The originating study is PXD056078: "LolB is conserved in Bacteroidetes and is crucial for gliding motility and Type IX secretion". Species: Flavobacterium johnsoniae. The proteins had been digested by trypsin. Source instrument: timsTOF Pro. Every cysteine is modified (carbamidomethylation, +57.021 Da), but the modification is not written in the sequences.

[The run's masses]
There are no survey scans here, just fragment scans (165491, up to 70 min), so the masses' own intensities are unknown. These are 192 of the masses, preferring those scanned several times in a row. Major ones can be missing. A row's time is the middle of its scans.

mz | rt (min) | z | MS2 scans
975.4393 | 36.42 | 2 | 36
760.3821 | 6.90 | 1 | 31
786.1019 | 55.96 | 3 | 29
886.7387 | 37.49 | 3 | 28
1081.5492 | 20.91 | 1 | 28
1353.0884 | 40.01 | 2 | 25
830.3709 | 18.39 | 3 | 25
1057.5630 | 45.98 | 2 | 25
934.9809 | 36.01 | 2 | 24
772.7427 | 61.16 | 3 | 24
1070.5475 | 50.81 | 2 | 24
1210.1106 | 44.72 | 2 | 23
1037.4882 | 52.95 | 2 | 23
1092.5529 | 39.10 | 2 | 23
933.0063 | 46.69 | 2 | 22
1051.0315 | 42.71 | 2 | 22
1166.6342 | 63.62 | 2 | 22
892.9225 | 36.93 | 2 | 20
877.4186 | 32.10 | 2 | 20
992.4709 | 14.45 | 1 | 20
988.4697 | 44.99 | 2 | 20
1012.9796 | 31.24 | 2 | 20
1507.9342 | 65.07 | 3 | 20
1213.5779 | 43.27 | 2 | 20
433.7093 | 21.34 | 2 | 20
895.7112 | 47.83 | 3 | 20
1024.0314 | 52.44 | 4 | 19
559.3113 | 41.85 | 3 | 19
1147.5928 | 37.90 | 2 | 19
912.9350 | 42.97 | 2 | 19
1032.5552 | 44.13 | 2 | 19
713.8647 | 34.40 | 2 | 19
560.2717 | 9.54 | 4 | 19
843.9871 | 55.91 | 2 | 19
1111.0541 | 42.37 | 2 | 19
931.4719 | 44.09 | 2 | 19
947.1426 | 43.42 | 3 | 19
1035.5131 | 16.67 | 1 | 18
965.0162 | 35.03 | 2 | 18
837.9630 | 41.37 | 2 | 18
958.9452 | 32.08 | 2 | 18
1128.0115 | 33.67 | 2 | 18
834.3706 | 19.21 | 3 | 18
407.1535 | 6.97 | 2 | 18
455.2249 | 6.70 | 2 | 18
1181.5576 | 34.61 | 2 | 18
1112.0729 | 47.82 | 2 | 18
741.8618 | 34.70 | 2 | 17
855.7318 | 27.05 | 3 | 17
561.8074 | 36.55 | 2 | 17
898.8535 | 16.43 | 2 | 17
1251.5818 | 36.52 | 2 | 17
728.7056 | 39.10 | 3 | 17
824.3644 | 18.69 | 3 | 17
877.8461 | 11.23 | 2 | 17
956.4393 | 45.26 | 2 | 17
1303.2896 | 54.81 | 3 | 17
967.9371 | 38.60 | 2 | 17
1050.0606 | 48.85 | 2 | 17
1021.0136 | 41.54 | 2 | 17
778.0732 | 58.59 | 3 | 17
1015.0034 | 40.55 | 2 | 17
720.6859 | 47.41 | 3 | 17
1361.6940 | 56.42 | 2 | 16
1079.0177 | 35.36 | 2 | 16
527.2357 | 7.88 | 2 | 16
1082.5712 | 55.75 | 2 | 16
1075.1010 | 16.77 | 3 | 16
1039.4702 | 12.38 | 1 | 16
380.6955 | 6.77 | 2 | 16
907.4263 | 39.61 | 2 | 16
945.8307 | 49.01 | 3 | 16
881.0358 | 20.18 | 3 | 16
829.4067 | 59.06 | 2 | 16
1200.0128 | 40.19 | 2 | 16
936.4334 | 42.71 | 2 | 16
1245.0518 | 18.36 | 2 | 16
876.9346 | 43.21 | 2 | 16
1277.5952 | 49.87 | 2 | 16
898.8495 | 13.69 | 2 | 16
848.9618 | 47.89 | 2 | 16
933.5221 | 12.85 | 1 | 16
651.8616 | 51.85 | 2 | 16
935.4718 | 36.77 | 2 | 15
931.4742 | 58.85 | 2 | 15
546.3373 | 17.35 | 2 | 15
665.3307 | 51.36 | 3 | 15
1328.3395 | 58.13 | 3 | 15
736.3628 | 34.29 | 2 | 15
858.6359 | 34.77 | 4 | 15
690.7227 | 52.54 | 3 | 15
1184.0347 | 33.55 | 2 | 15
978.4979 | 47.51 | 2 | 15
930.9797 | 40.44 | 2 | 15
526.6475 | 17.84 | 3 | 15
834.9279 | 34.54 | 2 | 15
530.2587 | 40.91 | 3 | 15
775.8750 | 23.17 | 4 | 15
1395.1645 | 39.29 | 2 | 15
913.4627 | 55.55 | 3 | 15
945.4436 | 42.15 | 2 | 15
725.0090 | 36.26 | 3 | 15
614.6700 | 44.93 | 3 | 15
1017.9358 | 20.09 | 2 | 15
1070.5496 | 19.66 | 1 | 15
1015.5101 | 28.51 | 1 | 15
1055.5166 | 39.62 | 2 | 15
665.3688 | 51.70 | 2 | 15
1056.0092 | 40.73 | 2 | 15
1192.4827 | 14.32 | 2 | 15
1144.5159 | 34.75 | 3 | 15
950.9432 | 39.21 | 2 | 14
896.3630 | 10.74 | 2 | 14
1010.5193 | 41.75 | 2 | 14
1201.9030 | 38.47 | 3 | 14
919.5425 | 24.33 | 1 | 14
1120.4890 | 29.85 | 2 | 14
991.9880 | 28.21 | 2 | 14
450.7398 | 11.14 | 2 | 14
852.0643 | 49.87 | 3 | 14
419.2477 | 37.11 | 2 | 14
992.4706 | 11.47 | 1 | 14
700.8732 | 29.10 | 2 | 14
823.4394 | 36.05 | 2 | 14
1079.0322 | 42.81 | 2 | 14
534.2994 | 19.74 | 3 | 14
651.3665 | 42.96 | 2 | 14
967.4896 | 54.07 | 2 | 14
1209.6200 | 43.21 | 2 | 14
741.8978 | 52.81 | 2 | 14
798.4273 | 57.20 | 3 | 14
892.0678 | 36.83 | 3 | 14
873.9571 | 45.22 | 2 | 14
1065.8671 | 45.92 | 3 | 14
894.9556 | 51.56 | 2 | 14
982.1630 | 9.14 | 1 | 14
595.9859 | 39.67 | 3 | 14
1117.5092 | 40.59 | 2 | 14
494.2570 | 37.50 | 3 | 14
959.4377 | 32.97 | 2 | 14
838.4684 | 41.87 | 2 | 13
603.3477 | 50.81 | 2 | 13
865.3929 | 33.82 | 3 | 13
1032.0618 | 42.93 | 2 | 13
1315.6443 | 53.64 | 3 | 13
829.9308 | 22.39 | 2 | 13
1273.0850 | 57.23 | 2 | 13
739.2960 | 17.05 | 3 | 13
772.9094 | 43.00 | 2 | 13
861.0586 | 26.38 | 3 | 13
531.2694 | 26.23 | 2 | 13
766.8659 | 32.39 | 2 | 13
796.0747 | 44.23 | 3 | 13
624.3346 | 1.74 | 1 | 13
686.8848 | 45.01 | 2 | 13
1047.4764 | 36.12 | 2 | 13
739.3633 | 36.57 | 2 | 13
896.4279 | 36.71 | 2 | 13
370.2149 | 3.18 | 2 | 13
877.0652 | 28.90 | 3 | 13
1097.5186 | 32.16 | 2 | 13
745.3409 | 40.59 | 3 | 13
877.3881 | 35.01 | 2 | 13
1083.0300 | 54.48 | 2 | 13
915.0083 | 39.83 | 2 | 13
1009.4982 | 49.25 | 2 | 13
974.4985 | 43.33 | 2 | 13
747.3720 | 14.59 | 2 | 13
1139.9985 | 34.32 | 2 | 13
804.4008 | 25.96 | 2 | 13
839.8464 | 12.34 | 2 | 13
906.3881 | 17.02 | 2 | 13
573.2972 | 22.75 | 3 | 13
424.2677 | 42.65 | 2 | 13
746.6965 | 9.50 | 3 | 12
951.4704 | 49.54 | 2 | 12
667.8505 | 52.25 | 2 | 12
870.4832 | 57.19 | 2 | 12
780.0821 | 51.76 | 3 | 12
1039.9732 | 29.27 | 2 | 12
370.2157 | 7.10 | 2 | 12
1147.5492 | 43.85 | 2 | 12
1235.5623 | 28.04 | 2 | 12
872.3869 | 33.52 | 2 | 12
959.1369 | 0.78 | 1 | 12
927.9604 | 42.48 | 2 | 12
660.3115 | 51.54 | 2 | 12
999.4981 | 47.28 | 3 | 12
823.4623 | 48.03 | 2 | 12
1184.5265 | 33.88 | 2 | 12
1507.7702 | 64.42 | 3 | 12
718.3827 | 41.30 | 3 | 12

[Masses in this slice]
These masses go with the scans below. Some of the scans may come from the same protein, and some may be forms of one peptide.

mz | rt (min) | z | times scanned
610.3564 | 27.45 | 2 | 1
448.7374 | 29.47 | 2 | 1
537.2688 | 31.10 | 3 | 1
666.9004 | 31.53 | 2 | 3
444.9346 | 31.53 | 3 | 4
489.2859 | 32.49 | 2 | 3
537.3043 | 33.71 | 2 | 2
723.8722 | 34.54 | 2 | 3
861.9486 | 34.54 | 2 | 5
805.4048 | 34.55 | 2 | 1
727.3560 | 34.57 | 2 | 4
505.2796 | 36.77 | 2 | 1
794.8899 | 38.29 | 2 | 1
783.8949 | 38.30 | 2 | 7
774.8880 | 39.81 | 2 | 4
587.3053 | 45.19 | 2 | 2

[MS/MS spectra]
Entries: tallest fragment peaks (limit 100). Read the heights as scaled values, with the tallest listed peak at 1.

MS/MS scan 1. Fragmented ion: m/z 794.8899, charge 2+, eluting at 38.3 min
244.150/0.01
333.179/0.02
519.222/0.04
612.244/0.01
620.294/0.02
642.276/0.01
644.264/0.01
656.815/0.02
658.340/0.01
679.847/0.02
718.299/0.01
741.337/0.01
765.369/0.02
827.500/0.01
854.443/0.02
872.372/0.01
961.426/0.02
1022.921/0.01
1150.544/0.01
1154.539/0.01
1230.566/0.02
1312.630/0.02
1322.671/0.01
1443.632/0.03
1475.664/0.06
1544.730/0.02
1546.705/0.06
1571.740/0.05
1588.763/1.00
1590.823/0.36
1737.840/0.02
Call: IYASGENLVTWADK plus a sodium ion in place of a proton (+21.982 Da), site not determined
Estimated confidence: 40%
Annotation: 1588.763: parent | 1475.664: y13 | 1312.630: y12 | 620.294: y5 | 333.179: y3 | 656.815: y12++ | 1154.539: y10

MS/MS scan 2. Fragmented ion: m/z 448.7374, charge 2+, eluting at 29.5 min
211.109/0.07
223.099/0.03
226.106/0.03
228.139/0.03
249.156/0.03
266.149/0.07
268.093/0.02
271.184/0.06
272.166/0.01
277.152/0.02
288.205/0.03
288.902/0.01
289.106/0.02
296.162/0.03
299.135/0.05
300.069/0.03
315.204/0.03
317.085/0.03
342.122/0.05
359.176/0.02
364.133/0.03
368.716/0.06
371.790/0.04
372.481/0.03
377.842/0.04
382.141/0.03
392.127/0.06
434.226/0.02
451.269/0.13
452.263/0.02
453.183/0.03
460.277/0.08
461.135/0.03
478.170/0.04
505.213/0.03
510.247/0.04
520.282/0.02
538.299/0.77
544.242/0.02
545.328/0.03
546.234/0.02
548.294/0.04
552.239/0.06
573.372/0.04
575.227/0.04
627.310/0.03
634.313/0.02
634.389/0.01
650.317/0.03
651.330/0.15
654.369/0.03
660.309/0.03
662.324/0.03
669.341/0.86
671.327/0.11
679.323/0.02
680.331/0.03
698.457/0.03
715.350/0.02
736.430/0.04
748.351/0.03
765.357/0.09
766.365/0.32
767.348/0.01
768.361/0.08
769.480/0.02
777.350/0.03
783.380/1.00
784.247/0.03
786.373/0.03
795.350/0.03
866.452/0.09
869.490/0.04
Call: LNMSYLR
Estimated confidence: 99%
Annotation: 783.380: y6 | 669.341: y5 | 538.299: y4 | 766.365: y6-NH3 | 651.330: y5-H2O | 451.269: y3 | 211.109: b2-NH3 | 288.205: y2 | 520.282: y4-H2O | 359.176: b3

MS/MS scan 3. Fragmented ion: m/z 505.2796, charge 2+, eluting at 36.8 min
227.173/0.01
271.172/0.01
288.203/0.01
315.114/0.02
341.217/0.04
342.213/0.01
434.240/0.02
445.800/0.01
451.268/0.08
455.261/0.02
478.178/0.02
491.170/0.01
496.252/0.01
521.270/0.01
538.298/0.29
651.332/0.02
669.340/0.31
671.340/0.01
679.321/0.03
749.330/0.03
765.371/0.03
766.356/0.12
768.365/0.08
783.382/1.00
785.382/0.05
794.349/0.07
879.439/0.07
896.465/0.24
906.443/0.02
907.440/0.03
Relative to scan 2, the neutral mass is about 113.08 Da heavier. Shared peaks include that scan's y2, y3, y4, y5 and y6.
Call: LLNMSYLR
Estimated confidence: 99%
Annotation: 783.382: y6 | 669.340: y5 | 538.298: y4 | 896.465: y7 | 766.356: y6-NH3 | 451.268: y3 | 879.439: y7-NH3 | 341.217: b3 | 765.371: y6-H2O | 651.332: y5-H2O | 434.240: y3-NH3 | 521.270: y4-NH3 | 227.173: b2 | 288.203: y2

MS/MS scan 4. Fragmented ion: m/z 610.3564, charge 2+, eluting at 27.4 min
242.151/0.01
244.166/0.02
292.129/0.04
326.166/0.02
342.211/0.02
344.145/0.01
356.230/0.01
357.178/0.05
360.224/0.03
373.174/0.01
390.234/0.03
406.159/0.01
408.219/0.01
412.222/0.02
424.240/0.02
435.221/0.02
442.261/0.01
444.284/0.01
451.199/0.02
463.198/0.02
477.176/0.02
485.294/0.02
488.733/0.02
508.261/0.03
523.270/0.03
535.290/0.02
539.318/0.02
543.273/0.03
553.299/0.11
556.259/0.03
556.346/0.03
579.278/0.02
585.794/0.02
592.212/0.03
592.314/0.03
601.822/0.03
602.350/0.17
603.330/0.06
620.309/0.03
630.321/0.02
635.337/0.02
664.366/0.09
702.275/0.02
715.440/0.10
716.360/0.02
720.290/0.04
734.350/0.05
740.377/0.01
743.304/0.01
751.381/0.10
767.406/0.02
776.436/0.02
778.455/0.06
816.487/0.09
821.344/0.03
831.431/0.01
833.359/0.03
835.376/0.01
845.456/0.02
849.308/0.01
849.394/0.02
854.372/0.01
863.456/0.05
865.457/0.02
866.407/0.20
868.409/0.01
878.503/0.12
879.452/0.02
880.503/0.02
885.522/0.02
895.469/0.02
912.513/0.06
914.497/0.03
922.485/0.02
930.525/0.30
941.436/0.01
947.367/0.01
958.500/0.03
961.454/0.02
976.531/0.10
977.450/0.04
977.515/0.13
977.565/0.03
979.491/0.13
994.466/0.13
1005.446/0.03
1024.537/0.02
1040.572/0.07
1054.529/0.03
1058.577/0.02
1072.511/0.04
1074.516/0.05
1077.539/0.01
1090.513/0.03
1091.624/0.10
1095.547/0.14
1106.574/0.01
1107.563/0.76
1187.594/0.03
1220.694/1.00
Call: KNVTLGYSLPK
Estimated confidence: 75%
Annotation: 878.503: y8 | 1091.624: y10 | 976.531: b9 | 664.366: y6 | 863.456: b8 | 556.346: b5 | 977.565: y9 | 342.211: b3 | 776.436: b7 | 244.166: y2 | 539.318: b5-NH3 | 845.456: b8-H2O | 444.284: y4

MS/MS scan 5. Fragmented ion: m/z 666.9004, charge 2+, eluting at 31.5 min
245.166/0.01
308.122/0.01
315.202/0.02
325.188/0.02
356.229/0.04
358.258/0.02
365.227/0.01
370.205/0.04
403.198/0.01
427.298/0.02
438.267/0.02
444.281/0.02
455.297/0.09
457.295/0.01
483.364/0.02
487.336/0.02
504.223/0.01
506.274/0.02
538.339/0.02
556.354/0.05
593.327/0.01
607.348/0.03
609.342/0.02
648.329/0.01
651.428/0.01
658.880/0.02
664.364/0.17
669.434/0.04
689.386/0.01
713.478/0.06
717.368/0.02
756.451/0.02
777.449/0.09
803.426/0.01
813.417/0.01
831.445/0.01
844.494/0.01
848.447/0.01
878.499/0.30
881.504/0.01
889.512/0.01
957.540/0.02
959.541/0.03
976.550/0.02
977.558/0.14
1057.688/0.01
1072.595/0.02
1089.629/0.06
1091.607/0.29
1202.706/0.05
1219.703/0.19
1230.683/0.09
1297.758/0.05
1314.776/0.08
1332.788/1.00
Call: LKNVTLGYSLPK
Estimated confidence: 99%
Annotation: 1332.788: parent | 878.499: y8 | 1091.607: y10 | 1219.703: y11 | 664.364: y6 | 977.558: y9 | 777.449: y7 | 455.297: b4 | 1089.629: b10 | 356.229: b3 | 669.434: b6 | 607.348: y5 | 444.281: y4 | 438.267: b4-NH3 | 1072.595: b10-NH3 | 976.550: b9 | 538.339: b5-H2O | 889.512: b8 | 308.122: int. GYS

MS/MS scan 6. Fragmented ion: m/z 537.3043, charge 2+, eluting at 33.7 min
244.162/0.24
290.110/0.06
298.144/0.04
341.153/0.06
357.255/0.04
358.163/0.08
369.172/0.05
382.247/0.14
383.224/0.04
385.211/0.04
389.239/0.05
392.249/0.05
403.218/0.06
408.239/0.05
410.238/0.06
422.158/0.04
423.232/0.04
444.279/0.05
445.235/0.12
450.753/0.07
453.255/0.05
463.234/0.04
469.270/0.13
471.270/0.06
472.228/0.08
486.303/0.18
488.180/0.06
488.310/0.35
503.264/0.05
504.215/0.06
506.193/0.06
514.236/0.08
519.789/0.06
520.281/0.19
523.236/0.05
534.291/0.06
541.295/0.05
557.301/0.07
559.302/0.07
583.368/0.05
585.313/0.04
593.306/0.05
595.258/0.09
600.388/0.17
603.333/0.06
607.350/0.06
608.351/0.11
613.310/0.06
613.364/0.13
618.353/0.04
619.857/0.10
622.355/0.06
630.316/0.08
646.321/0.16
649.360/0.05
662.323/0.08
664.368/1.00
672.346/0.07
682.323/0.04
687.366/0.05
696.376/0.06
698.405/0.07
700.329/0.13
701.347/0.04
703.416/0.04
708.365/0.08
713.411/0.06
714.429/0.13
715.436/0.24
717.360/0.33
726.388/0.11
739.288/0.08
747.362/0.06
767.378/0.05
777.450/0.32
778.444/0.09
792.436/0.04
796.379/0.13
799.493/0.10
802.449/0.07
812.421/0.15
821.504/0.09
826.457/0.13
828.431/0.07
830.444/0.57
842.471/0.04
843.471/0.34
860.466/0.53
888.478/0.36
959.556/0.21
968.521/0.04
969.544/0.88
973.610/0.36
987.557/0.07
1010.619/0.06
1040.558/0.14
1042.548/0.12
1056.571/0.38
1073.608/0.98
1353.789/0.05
Against scan 5, this peptide measures about 259.19 Da lighter. The peaks in common include scan 5's y4, y5, y6 and y7. Moved by the same mass: that scan's b6 to 410.238 (b4 here), b8 to 630.316 (b6 here), b9 to 717.360 (b7 here), b10 to 830.444 (b8 here).
Call: NVT[-18.0106]LGYSLPK
Estimated confidence: 90%
Annotation: 664.368: y6 | 830.444: b8 | 843.471: y8-NH3 | 717.360: b7 | 777.450: y7 | 244.162: y2 | 959.556: y9 | 812.421: b8-H2O | 382.247: a4 | 700.329: b7-NH3 | 630.316: b6 | 802.449: a8 | 607.350: y5 | 613.310: b6-NH3 | 410.238: b4 | 471.270: y9-H2O++ | 444.279: y4 | 842.471: y8-H2O | 357.255: y3

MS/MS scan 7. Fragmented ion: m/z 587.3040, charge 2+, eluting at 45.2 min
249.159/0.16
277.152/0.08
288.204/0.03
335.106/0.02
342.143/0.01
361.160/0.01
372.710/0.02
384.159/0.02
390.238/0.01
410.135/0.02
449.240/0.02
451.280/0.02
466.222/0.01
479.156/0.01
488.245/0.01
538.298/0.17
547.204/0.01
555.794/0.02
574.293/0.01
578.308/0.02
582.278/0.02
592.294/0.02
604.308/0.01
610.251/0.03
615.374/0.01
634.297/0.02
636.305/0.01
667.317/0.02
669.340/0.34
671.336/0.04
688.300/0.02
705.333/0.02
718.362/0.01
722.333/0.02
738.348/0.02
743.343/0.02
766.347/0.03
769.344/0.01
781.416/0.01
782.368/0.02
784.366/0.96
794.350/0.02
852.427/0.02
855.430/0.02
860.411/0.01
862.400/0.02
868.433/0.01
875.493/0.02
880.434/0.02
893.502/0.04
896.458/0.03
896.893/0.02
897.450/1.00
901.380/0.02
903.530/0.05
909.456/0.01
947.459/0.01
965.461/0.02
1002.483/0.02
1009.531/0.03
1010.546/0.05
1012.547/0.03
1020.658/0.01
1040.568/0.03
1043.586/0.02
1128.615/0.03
Call: YLLDMSYLR
Estimated confidence: 99%
Annotation: 897.450: y7 | 784.366: y6 | 669.340: y5 | 538.298: y4 | 249.159: a2 | 277.152: b2 | 1010.546: y8 | 288.204: y2 | 766.347: y6-H2O | 880.434: y7-NH3 | 705.333: b6-H2O | 390.238: b3 | 636.305: b5

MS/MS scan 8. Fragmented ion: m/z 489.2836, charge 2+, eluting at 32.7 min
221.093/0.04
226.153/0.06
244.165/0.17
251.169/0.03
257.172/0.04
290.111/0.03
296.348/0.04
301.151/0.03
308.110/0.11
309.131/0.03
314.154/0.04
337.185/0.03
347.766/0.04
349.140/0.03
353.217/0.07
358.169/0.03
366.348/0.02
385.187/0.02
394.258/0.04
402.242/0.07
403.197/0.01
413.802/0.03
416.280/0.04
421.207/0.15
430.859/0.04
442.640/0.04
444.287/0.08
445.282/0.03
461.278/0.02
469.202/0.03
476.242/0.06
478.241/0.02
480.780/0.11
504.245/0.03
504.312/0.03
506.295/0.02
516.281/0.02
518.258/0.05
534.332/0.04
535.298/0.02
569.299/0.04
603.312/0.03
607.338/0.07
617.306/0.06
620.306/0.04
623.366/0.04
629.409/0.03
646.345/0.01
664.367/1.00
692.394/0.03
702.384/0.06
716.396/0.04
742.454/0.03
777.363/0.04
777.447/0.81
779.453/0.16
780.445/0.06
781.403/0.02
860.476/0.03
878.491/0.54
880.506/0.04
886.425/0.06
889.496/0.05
Against scan 5, this peptide measures about 355.23 Da lighter. Recurring here: scan 5's y4, y5, y6, y7 and y8.
Call: VTLGYSLPK
Estimated confidence: 99%
Annotation: 664.367: y6 | 777.447: y7 | 878.491: y8 | 244.165: y2 | 421.207: int. LGYS | 480.780: parent-NH3++ | 444.287: y4 | 353.217: b4-H2O | 607.338: y5 | 226.153: y2-H2O | 221.093: int. GY | 716.396: b7-H2O | 860.476: y8-H2O | 603.312: b6-H2O | 516.281: b5-H2O | 646.345: y6-H2O

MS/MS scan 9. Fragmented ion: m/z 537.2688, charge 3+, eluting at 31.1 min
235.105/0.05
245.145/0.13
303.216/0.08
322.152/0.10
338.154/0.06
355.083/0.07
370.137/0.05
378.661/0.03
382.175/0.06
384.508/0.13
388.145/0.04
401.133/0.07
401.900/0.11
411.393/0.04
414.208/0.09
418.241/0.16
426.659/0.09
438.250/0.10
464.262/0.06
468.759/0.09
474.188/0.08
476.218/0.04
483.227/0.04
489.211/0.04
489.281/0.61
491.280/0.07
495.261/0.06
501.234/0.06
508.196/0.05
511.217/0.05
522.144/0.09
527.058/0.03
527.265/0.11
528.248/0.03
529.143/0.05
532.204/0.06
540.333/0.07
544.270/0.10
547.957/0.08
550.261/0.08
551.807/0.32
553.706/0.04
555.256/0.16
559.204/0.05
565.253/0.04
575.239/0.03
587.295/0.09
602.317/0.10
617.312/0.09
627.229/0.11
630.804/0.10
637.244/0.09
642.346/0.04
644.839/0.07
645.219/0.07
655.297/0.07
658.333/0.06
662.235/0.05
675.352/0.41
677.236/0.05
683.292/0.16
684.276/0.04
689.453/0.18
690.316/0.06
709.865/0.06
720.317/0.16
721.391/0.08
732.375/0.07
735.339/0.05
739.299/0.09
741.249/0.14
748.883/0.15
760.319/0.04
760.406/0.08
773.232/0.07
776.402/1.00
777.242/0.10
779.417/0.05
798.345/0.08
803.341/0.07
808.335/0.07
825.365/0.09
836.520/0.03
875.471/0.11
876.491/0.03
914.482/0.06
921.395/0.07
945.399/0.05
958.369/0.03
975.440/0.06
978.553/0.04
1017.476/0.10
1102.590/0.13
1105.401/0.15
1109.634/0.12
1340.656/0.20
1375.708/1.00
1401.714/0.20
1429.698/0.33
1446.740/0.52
Call: YASGENLVTWADKR
Estimated confidence: 99%
Annotation: 776.402: y6 | 1375.708: y12 | 489.281: y4 | 1446.740: y13 | 675.352: y5 | 1429.698: y13-NH3 | 551.807: y9++ | 418.241: y3 | 245.145: y4++ | 1102.590: y9 | 875.471: y7 | 303.216: y2 | 644.839: y11++ | 658.333: y5-NH3 | 235.105: b2 | 508.196: b5 | 735.339: b7 | 388.145: int. SGEN

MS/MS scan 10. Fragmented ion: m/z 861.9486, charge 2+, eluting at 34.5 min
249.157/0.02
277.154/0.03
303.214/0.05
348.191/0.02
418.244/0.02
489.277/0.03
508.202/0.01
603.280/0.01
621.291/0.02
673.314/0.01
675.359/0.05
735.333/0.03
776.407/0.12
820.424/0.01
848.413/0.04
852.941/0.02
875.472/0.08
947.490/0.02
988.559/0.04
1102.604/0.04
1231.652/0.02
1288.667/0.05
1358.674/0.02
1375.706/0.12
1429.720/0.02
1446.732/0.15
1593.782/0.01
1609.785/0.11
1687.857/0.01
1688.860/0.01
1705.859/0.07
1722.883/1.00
Relative to scan 9, this peptide measures about 113.10 Da heavier. Recurring here: scan 9's y3, y4, y5, y6, y7, y9, y12 and y13. Moved by the same mass: scan 9's b5 to 621.291 (b6 here).
Call: IYASGENLVTWADKR
Estimated confidence: 99%
Annotation: 1722.883: parent | 1446.732: y13 | 776.407: y6 | 1375.706: y12 | 1609.785: y14 | 875.472: y7 | 303.214: y2 | 1288.667: y11 | 675.359: y5 | 1102.604: y9 | 988.559: y8 | 848.413: b8 | 735.333: b7 | 489.277: y4 | 277.154: b2 | 249.157: a2 | 348.191: b3 | 621.291: b6 | 1231.652: y10 | 947.490: b9 | 1429.720: y13-NH3 | 418.244: y3 | 1358.674: y12-NH3 | 852.941: parent-H2O++ | 820.424: a8 | 603.280: b6-H2O

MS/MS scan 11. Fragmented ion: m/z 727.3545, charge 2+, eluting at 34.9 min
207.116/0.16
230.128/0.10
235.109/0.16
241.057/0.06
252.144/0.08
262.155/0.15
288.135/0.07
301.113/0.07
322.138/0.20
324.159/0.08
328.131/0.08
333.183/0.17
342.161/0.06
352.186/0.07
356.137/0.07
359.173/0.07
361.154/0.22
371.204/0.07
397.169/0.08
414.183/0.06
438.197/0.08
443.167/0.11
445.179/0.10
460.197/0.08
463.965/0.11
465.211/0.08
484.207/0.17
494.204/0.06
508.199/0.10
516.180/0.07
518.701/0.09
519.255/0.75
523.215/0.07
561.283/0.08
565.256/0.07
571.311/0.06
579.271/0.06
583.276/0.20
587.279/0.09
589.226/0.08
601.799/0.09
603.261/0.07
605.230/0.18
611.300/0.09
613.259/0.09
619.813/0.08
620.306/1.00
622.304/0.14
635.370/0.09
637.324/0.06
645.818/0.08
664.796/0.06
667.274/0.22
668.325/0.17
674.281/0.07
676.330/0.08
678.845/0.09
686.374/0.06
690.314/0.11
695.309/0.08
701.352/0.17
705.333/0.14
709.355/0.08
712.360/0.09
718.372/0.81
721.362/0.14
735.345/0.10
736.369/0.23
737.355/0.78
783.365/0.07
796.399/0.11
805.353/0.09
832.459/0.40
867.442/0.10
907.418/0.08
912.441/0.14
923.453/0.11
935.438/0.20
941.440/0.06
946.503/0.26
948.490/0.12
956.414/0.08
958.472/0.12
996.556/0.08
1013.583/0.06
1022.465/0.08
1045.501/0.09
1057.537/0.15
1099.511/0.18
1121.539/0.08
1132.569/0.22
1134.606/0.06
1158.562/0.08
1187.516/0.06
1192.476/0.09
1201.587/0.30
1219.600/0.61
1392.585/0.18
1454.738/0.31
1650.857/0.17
Relative to scan 9, this peptide measures about 156.09 Da lighter. Recurring here: that scan's b2, b5 and b7. Moved by the same mass: that scan's y4 to 333.183 (y3 here), y5 to 519.255 (y4 here), y6 to 620.306 (y5 here), y9 to 946.503 (y8 here), y12 to 1219.600 (y11 here).
Call: YASGENLVTWADK
Estimated confidence: 99%
Annotation: 620.306: y5 | 519.255: y4 | 1219.600: y11 | 832.459: y7 | 1201.587: y11-H2O | 946.503: y8 | 361.154: b4-H2O | 1132.569: y10 | 322.138: b3 | 935.438: b9 | 605.230: b6-NH3 | 701.352: y6-H2O | 333.183: y3 | 207.116: a2 | 235.109: b2 | 1057.537: y9-H2O | 735.345: b7 | 508.199: b5 | 601.799: y11-NH3++ | 1121.539: b10 | 645.818: y12++ | 359.173: int. TWA | 301.113: int. GEN

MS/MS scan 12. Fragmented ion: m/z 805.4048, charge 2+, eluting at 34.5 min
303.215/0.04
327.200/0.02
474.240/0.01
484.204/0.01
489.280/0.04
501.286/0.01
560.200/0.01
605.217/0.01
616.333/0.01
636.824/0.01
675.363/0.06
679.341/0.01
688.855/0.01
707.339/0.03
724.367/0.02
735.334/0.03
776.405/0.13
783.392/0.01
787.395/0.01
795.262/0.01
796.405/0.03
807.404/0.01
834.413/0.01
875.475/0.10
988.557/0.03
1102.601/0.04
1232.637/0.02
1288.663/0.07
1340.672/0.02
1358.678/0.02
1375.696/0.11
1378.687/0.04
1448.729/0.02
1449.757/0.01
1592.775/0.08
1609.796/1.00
The same neutral mass as scan 9, in a different charge state, but 3 min later. Recurring here: that scan's b7, y2, y4, y5, y6, y7, y9 and y12.
Call: YASGENLVTWADKR
Estimated confidence: 99%
Annotation: 1609.796: parent | 776.405: y6 | 1375.696: y12 | 875.475: y7 | 1288.663: y11 | 675.363: y5 | 489.280: y4 | 303.215: y2 | 1102.601: y9 | 988.557: y8 | 707.339: a7 | 796.405: parent-H2O++ | 735.334: b7 | 1358.678: y12-NH3 | 605.217: b6-NH3 | 834.413: b8 | 679.341: y12-H2O++ | 616.333: y10++

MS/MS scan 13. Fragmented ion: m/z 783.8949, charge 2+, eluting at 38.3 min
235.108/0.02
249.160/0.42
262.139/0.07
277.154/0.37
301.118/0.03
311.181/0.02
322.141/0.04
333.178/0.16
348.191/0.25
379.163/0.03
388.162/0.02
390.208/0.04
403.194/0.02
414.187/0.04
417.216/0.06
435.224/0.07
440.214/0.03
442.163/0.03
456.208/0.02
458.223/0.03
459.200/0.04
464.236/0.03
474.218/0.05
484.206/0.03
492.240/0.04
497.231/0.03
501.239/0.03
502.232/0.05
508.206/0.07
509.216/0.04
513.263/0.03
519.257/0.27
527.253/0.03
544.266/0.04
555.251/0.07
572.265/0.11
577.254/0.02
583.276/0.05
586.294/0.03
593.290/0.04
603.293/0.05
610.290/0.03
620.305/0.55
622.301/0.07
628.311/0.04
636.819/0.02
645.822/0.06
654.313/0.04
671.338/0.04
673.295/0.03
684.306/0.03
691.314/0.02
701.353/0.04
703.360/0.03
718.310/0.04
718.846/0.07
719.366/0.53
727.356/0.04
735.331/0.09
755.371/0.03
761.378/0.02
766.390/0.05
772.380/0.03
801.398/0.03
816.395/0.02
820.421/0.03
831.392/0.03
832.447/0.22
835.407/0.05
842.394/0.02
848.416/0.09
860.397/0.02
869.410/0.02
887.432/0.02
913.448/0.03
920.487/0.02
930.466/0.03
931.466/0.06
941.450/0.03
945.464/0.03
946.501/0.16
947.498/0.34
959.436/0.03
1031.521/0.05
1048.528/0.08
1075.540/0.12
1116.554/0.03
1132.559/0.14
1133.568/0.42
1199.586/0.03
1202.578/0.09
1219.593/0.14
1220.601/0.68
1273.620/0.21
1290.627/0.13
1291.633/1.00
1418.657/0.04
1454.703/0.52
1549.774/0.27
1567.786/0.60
Compared with scan 11, the neutral mass is about 113.08 Da heavier. Recurring here: scan 11's y3, y4, y5, y7, y8, y10, y11 and y12++. Moved by the same mass: that scan's b2 to 348.191 (b3 here), b3 to 435.224 (b4 here), b7 to 848.416 (b8 here), b9 to 1048.528 (b10 here).
Call: IYASGENLVTWADK
Estimated confidence: 99%
Annotation: 620.305: y5 | 719.366: y6 | 249.160: a2 | 277.154: b2 | 947.498: b9 | 519.257: y4 | 348.191: b3 | 832.447: y7 | 1273.620: y12-NH3 | 333.178: y3 | 946.501: y8 | 1132.559: y10 | 1219.593: y11 | 1290.627: y12 | 1075.540: y9 | 848.416: b8 | 735.331: b7 | 1202.578: y11-NH3 | 1048.528: b10 | 718.846: y13-NH3++ | 262.139: y2 | 435.224: b4 | 645.822: y12++ | 417.216: b4-H2O | 1031.521: b10-NH3 | 502.232: y4-NH3 | 322.141: int. YAS | 727.356: y13++ | 718.310: b7-NH3 | 492.240: b5 | 701.353: y6-H2O | 379.163: int. YASG | 820.421: a8 | 930.466: b9-NH3 | 501.239: y4-H2O | 831.392: b8-NH3 | 610.290: y11++ | 235.108: int. YA | 636.819: y12-H2O++

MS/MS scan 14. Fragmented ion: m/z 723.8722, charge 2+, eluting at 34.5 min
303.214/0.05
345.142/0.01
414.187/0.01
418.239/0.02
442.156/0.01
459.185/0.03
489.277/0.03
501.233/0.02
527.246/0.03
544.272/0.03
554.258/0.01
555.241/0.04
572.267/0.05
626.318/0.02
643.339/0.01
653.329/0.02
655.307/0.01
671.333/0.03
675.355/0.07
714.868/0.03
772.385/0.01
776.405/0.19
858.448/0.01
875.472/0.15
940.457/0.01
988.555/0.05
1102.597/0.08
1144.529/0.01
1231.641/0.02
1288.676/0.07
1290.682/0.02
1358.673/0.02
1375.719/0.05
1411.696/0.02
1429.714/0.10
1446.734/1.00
Against scan 9, this peptide measures about 163.05 Da lighter. The peaks in common include that scan's y2, y3, y4, y5, y6, y7 and y9. Shifted by that mass: that scan's b5 to 345.142 (b4 here).
Call: ASGENLVTWADKR
Estimated confidence: 99%
Annotation: 1446.734: parent | 776.405: y6 | 875.472: y7 | 1102.597: y9 | 1288.676: y11 | 675.355: y5 | 572.267: b6 | 303.214: y2 | 988.555: y8 | 555.241: b6-NH3 | 489.277: y4 | 671.333: b7 | 714.868: parent-H2O++ | 459.185: b5 | 544.272: a6 | 1231.641: y10 | 653.329: b7-H2O | 418.239: y3 | 1358.673: y12-NH3 | 442.156: b5-NH3 | 643.339: a7 | 940.457: b9-H2O | 345.142: b4 | 772.385: b8 | 1144.529: b11 | 554.258: b6-H2O | 858.448: y7-NH3

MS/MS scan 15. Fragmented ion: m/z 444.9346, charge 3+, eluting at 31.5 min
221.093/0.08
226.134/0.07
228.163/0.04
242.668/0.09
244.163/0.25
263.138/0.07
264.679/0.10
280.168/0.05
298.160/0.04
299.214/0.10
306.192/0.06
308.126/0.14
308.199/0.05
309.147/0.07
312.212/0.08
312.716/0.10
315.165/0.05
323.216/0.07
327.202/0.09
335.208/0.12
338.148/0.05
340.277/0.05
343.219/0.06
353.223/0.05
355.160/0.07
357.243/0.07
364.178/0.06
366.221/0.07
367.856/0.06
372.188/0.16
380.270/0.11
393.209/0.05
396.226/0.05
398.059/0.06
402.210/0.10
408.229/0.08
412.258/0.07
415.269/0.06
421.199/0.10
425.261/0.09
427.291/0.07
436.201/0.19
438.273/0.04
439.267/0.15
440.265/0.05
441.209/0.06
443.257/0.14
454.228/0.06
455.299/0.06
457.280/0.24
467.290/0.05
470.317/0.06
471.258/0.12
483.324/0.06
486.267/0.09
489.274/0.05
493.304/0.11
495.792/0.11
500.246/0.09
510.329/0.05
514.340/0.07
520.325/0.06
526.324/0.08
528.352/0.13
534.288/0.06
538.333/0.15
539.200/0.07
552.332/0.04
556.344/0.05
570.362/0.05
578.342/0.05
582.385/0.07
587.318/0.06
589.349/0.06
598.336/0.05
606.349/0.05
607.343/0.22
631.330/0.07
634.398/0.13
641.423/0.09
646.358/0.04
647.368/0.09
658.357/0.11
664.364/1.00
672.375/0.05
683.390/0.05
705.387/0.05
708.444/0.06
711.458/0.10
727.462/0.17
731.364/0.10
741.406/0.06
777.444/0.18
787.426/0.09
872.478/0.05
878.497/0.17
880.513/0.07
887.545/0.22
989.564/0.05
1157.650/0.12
Same neutral mass as scan 5, at another charge and at about the same time. The peaks in common include scan 5's b4, y5, y6, y7 and y8.
Call: LKNVTLGYSLPK
Estimated confidence: 99%
Annotation: 664.364: y6 | 244.163: y2 | 607.343: y5 | 777.444: y7 | 878.497: y8 | 439.267: parent-NH3+++ | 538.333: b5-H2O | 443.257: int. KNVT | 528.352: a5 | 357.243: y3 | 708.444: b7-H2O | 455.299: b4 | 872.478: b8-NH3 | 556.344: b5 | 315.165: int. NVT | 646.358: y6-H2O | 438.273: b4-NH3

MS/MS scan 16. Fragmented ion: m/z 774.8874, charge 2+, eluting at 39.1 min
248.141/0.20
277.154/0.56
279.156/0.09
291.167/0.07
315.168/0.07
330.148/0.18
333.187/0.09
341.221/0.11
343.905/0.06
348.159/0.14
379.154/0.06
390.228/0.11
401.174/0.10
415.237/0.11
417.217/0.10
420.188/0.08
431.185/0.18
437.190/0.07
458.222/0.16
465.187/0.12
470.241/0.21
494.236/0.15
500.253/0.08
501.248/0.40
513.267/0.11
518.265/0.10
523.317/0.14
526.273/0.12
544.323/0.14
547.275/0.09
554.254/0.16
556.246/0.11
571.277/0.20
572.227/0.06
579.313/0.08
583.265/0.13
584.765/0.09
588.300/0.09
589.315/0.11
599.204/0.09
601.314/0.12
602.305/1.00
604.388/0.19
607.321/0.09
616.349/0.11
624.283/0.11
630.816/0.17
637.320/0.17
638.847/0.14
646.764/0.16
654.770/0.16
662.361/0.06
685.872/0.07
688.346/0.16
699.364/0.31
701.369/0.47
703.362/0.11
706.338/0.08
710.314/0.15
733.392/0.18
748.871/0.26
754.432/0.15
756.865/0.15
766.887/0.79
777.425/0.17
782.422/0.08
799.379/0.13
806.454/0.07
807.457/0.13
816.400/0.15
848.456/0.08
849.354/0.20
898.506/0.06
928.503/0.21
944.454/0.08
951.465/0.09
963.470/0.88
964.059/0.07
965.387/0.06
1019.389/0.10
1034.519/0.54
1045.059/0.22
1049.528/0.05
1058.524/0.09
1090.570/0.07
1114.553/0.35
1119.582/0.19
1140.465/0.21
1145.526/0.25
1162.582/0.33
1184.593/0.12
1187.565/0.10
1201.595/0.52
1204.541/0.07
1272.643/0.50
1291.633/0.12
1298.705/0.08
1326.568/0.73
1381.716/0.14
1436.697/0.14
Compared with scan 13, this peptide measures about 18.02 Da lighter. Shared peaks include scan 13's b2. Moved by the same mass: scan 13's y3 to 315.168, y4 to 501.248, y5 to 602.305, y8 to 928.503, y10 to 1114.553.
Call: IYASGENLVTWAD[-18.0106]K
Estimated confidence: 85%
Annotation: 602.305: y5 | 277.154: b2 | 1201.595: y11 | 1272.643: y12 | 701.369: y6 | 501.248: y4 | 1114.553: y10 | 928.503: y8 | 417.217: b4-H2O | 315.168: y3

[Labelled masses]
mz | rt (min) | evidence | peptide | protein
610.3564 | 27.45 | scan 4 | KNVTLGYSLPK (uncertain) | SusC-like TonB-dependent receptor (A5FAF5), if the peptide is right
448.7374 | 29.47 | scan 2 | LNMSYLR | SusC-like TonB-dependent receptor (A5FAF5)
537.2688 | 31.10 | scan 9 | YASGENLVTWADKR | SusC-like TonB-dependent receptor (A5FAF5)
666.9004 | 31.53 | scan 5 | LKNVTLGYSLPK | SusC-like TonB-dependent receptor (A5FAF5)
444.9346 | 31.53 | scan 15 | LKNVTLGYSLPK | SusC-like TonB-dependent receptor (A5FAF5)
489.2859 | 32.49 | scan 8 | VTLGYSLPK | SusC-like TonB-dependent receptor (A5FAF5)
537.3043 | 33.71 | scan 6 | NVT[-18.0106]LGYSLPK | SusC-like TonB-dependent receptor (A5FAF5)
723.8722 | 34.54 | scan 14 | ASGENLVTWADKR | SusC-like TonB-dependent receptor (A5FAF5)
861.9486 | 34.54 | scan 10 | IYASGENLVTWADKR | SusC-like TonB-dependent receptor (A5FAF5)
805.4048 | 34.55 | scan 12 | YASGENLVTWADKR | SusC-like TonB-dependent receptor (A5FAF5)
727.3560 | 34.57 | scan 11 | YASGENLVTWADK | SusC-like TonB-dependent receptor (A5FAF5)
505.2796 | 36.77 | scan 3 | LLNMSYLR | SusC-like TonB-dependent receptor (A5FAF5)
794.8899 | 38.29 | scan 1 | IYASGENLVTWADK with a sodium ion in place of a proton (+21.982 Da); the site is not settled (only a guess) | SusC-like TonB-dependent receptor (A5FAF5), if the peptide is right
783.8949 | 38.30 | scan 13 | IYASGENLVTWADK | SusC-like TonB-dependent receptor (A5FAF5)
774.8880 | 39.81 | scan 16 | IYASGENLVTWAD[-18.0106]K | SusC-like TonB-dependent receptor (A5FAF5)
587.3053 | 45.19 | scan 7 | YLLDMSYLR | SusC-like TonB-dependent receptor (A5FAF5) (or a close relative)

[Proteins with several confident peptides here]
- Scans 2, 3, 5, 6, 7, 8, 9, 10, 11, 12, 13, 14, 15 and 16: 11 peptides of SusC-like TonB-dependent receptor (Fjoh_4814, A5FAF5). These scans cover residues 1016-1036 and 1049-1063 of its 1095 residues. 1 of the peptides could also come from a close relative. Scans 1 and 4 may belong here too.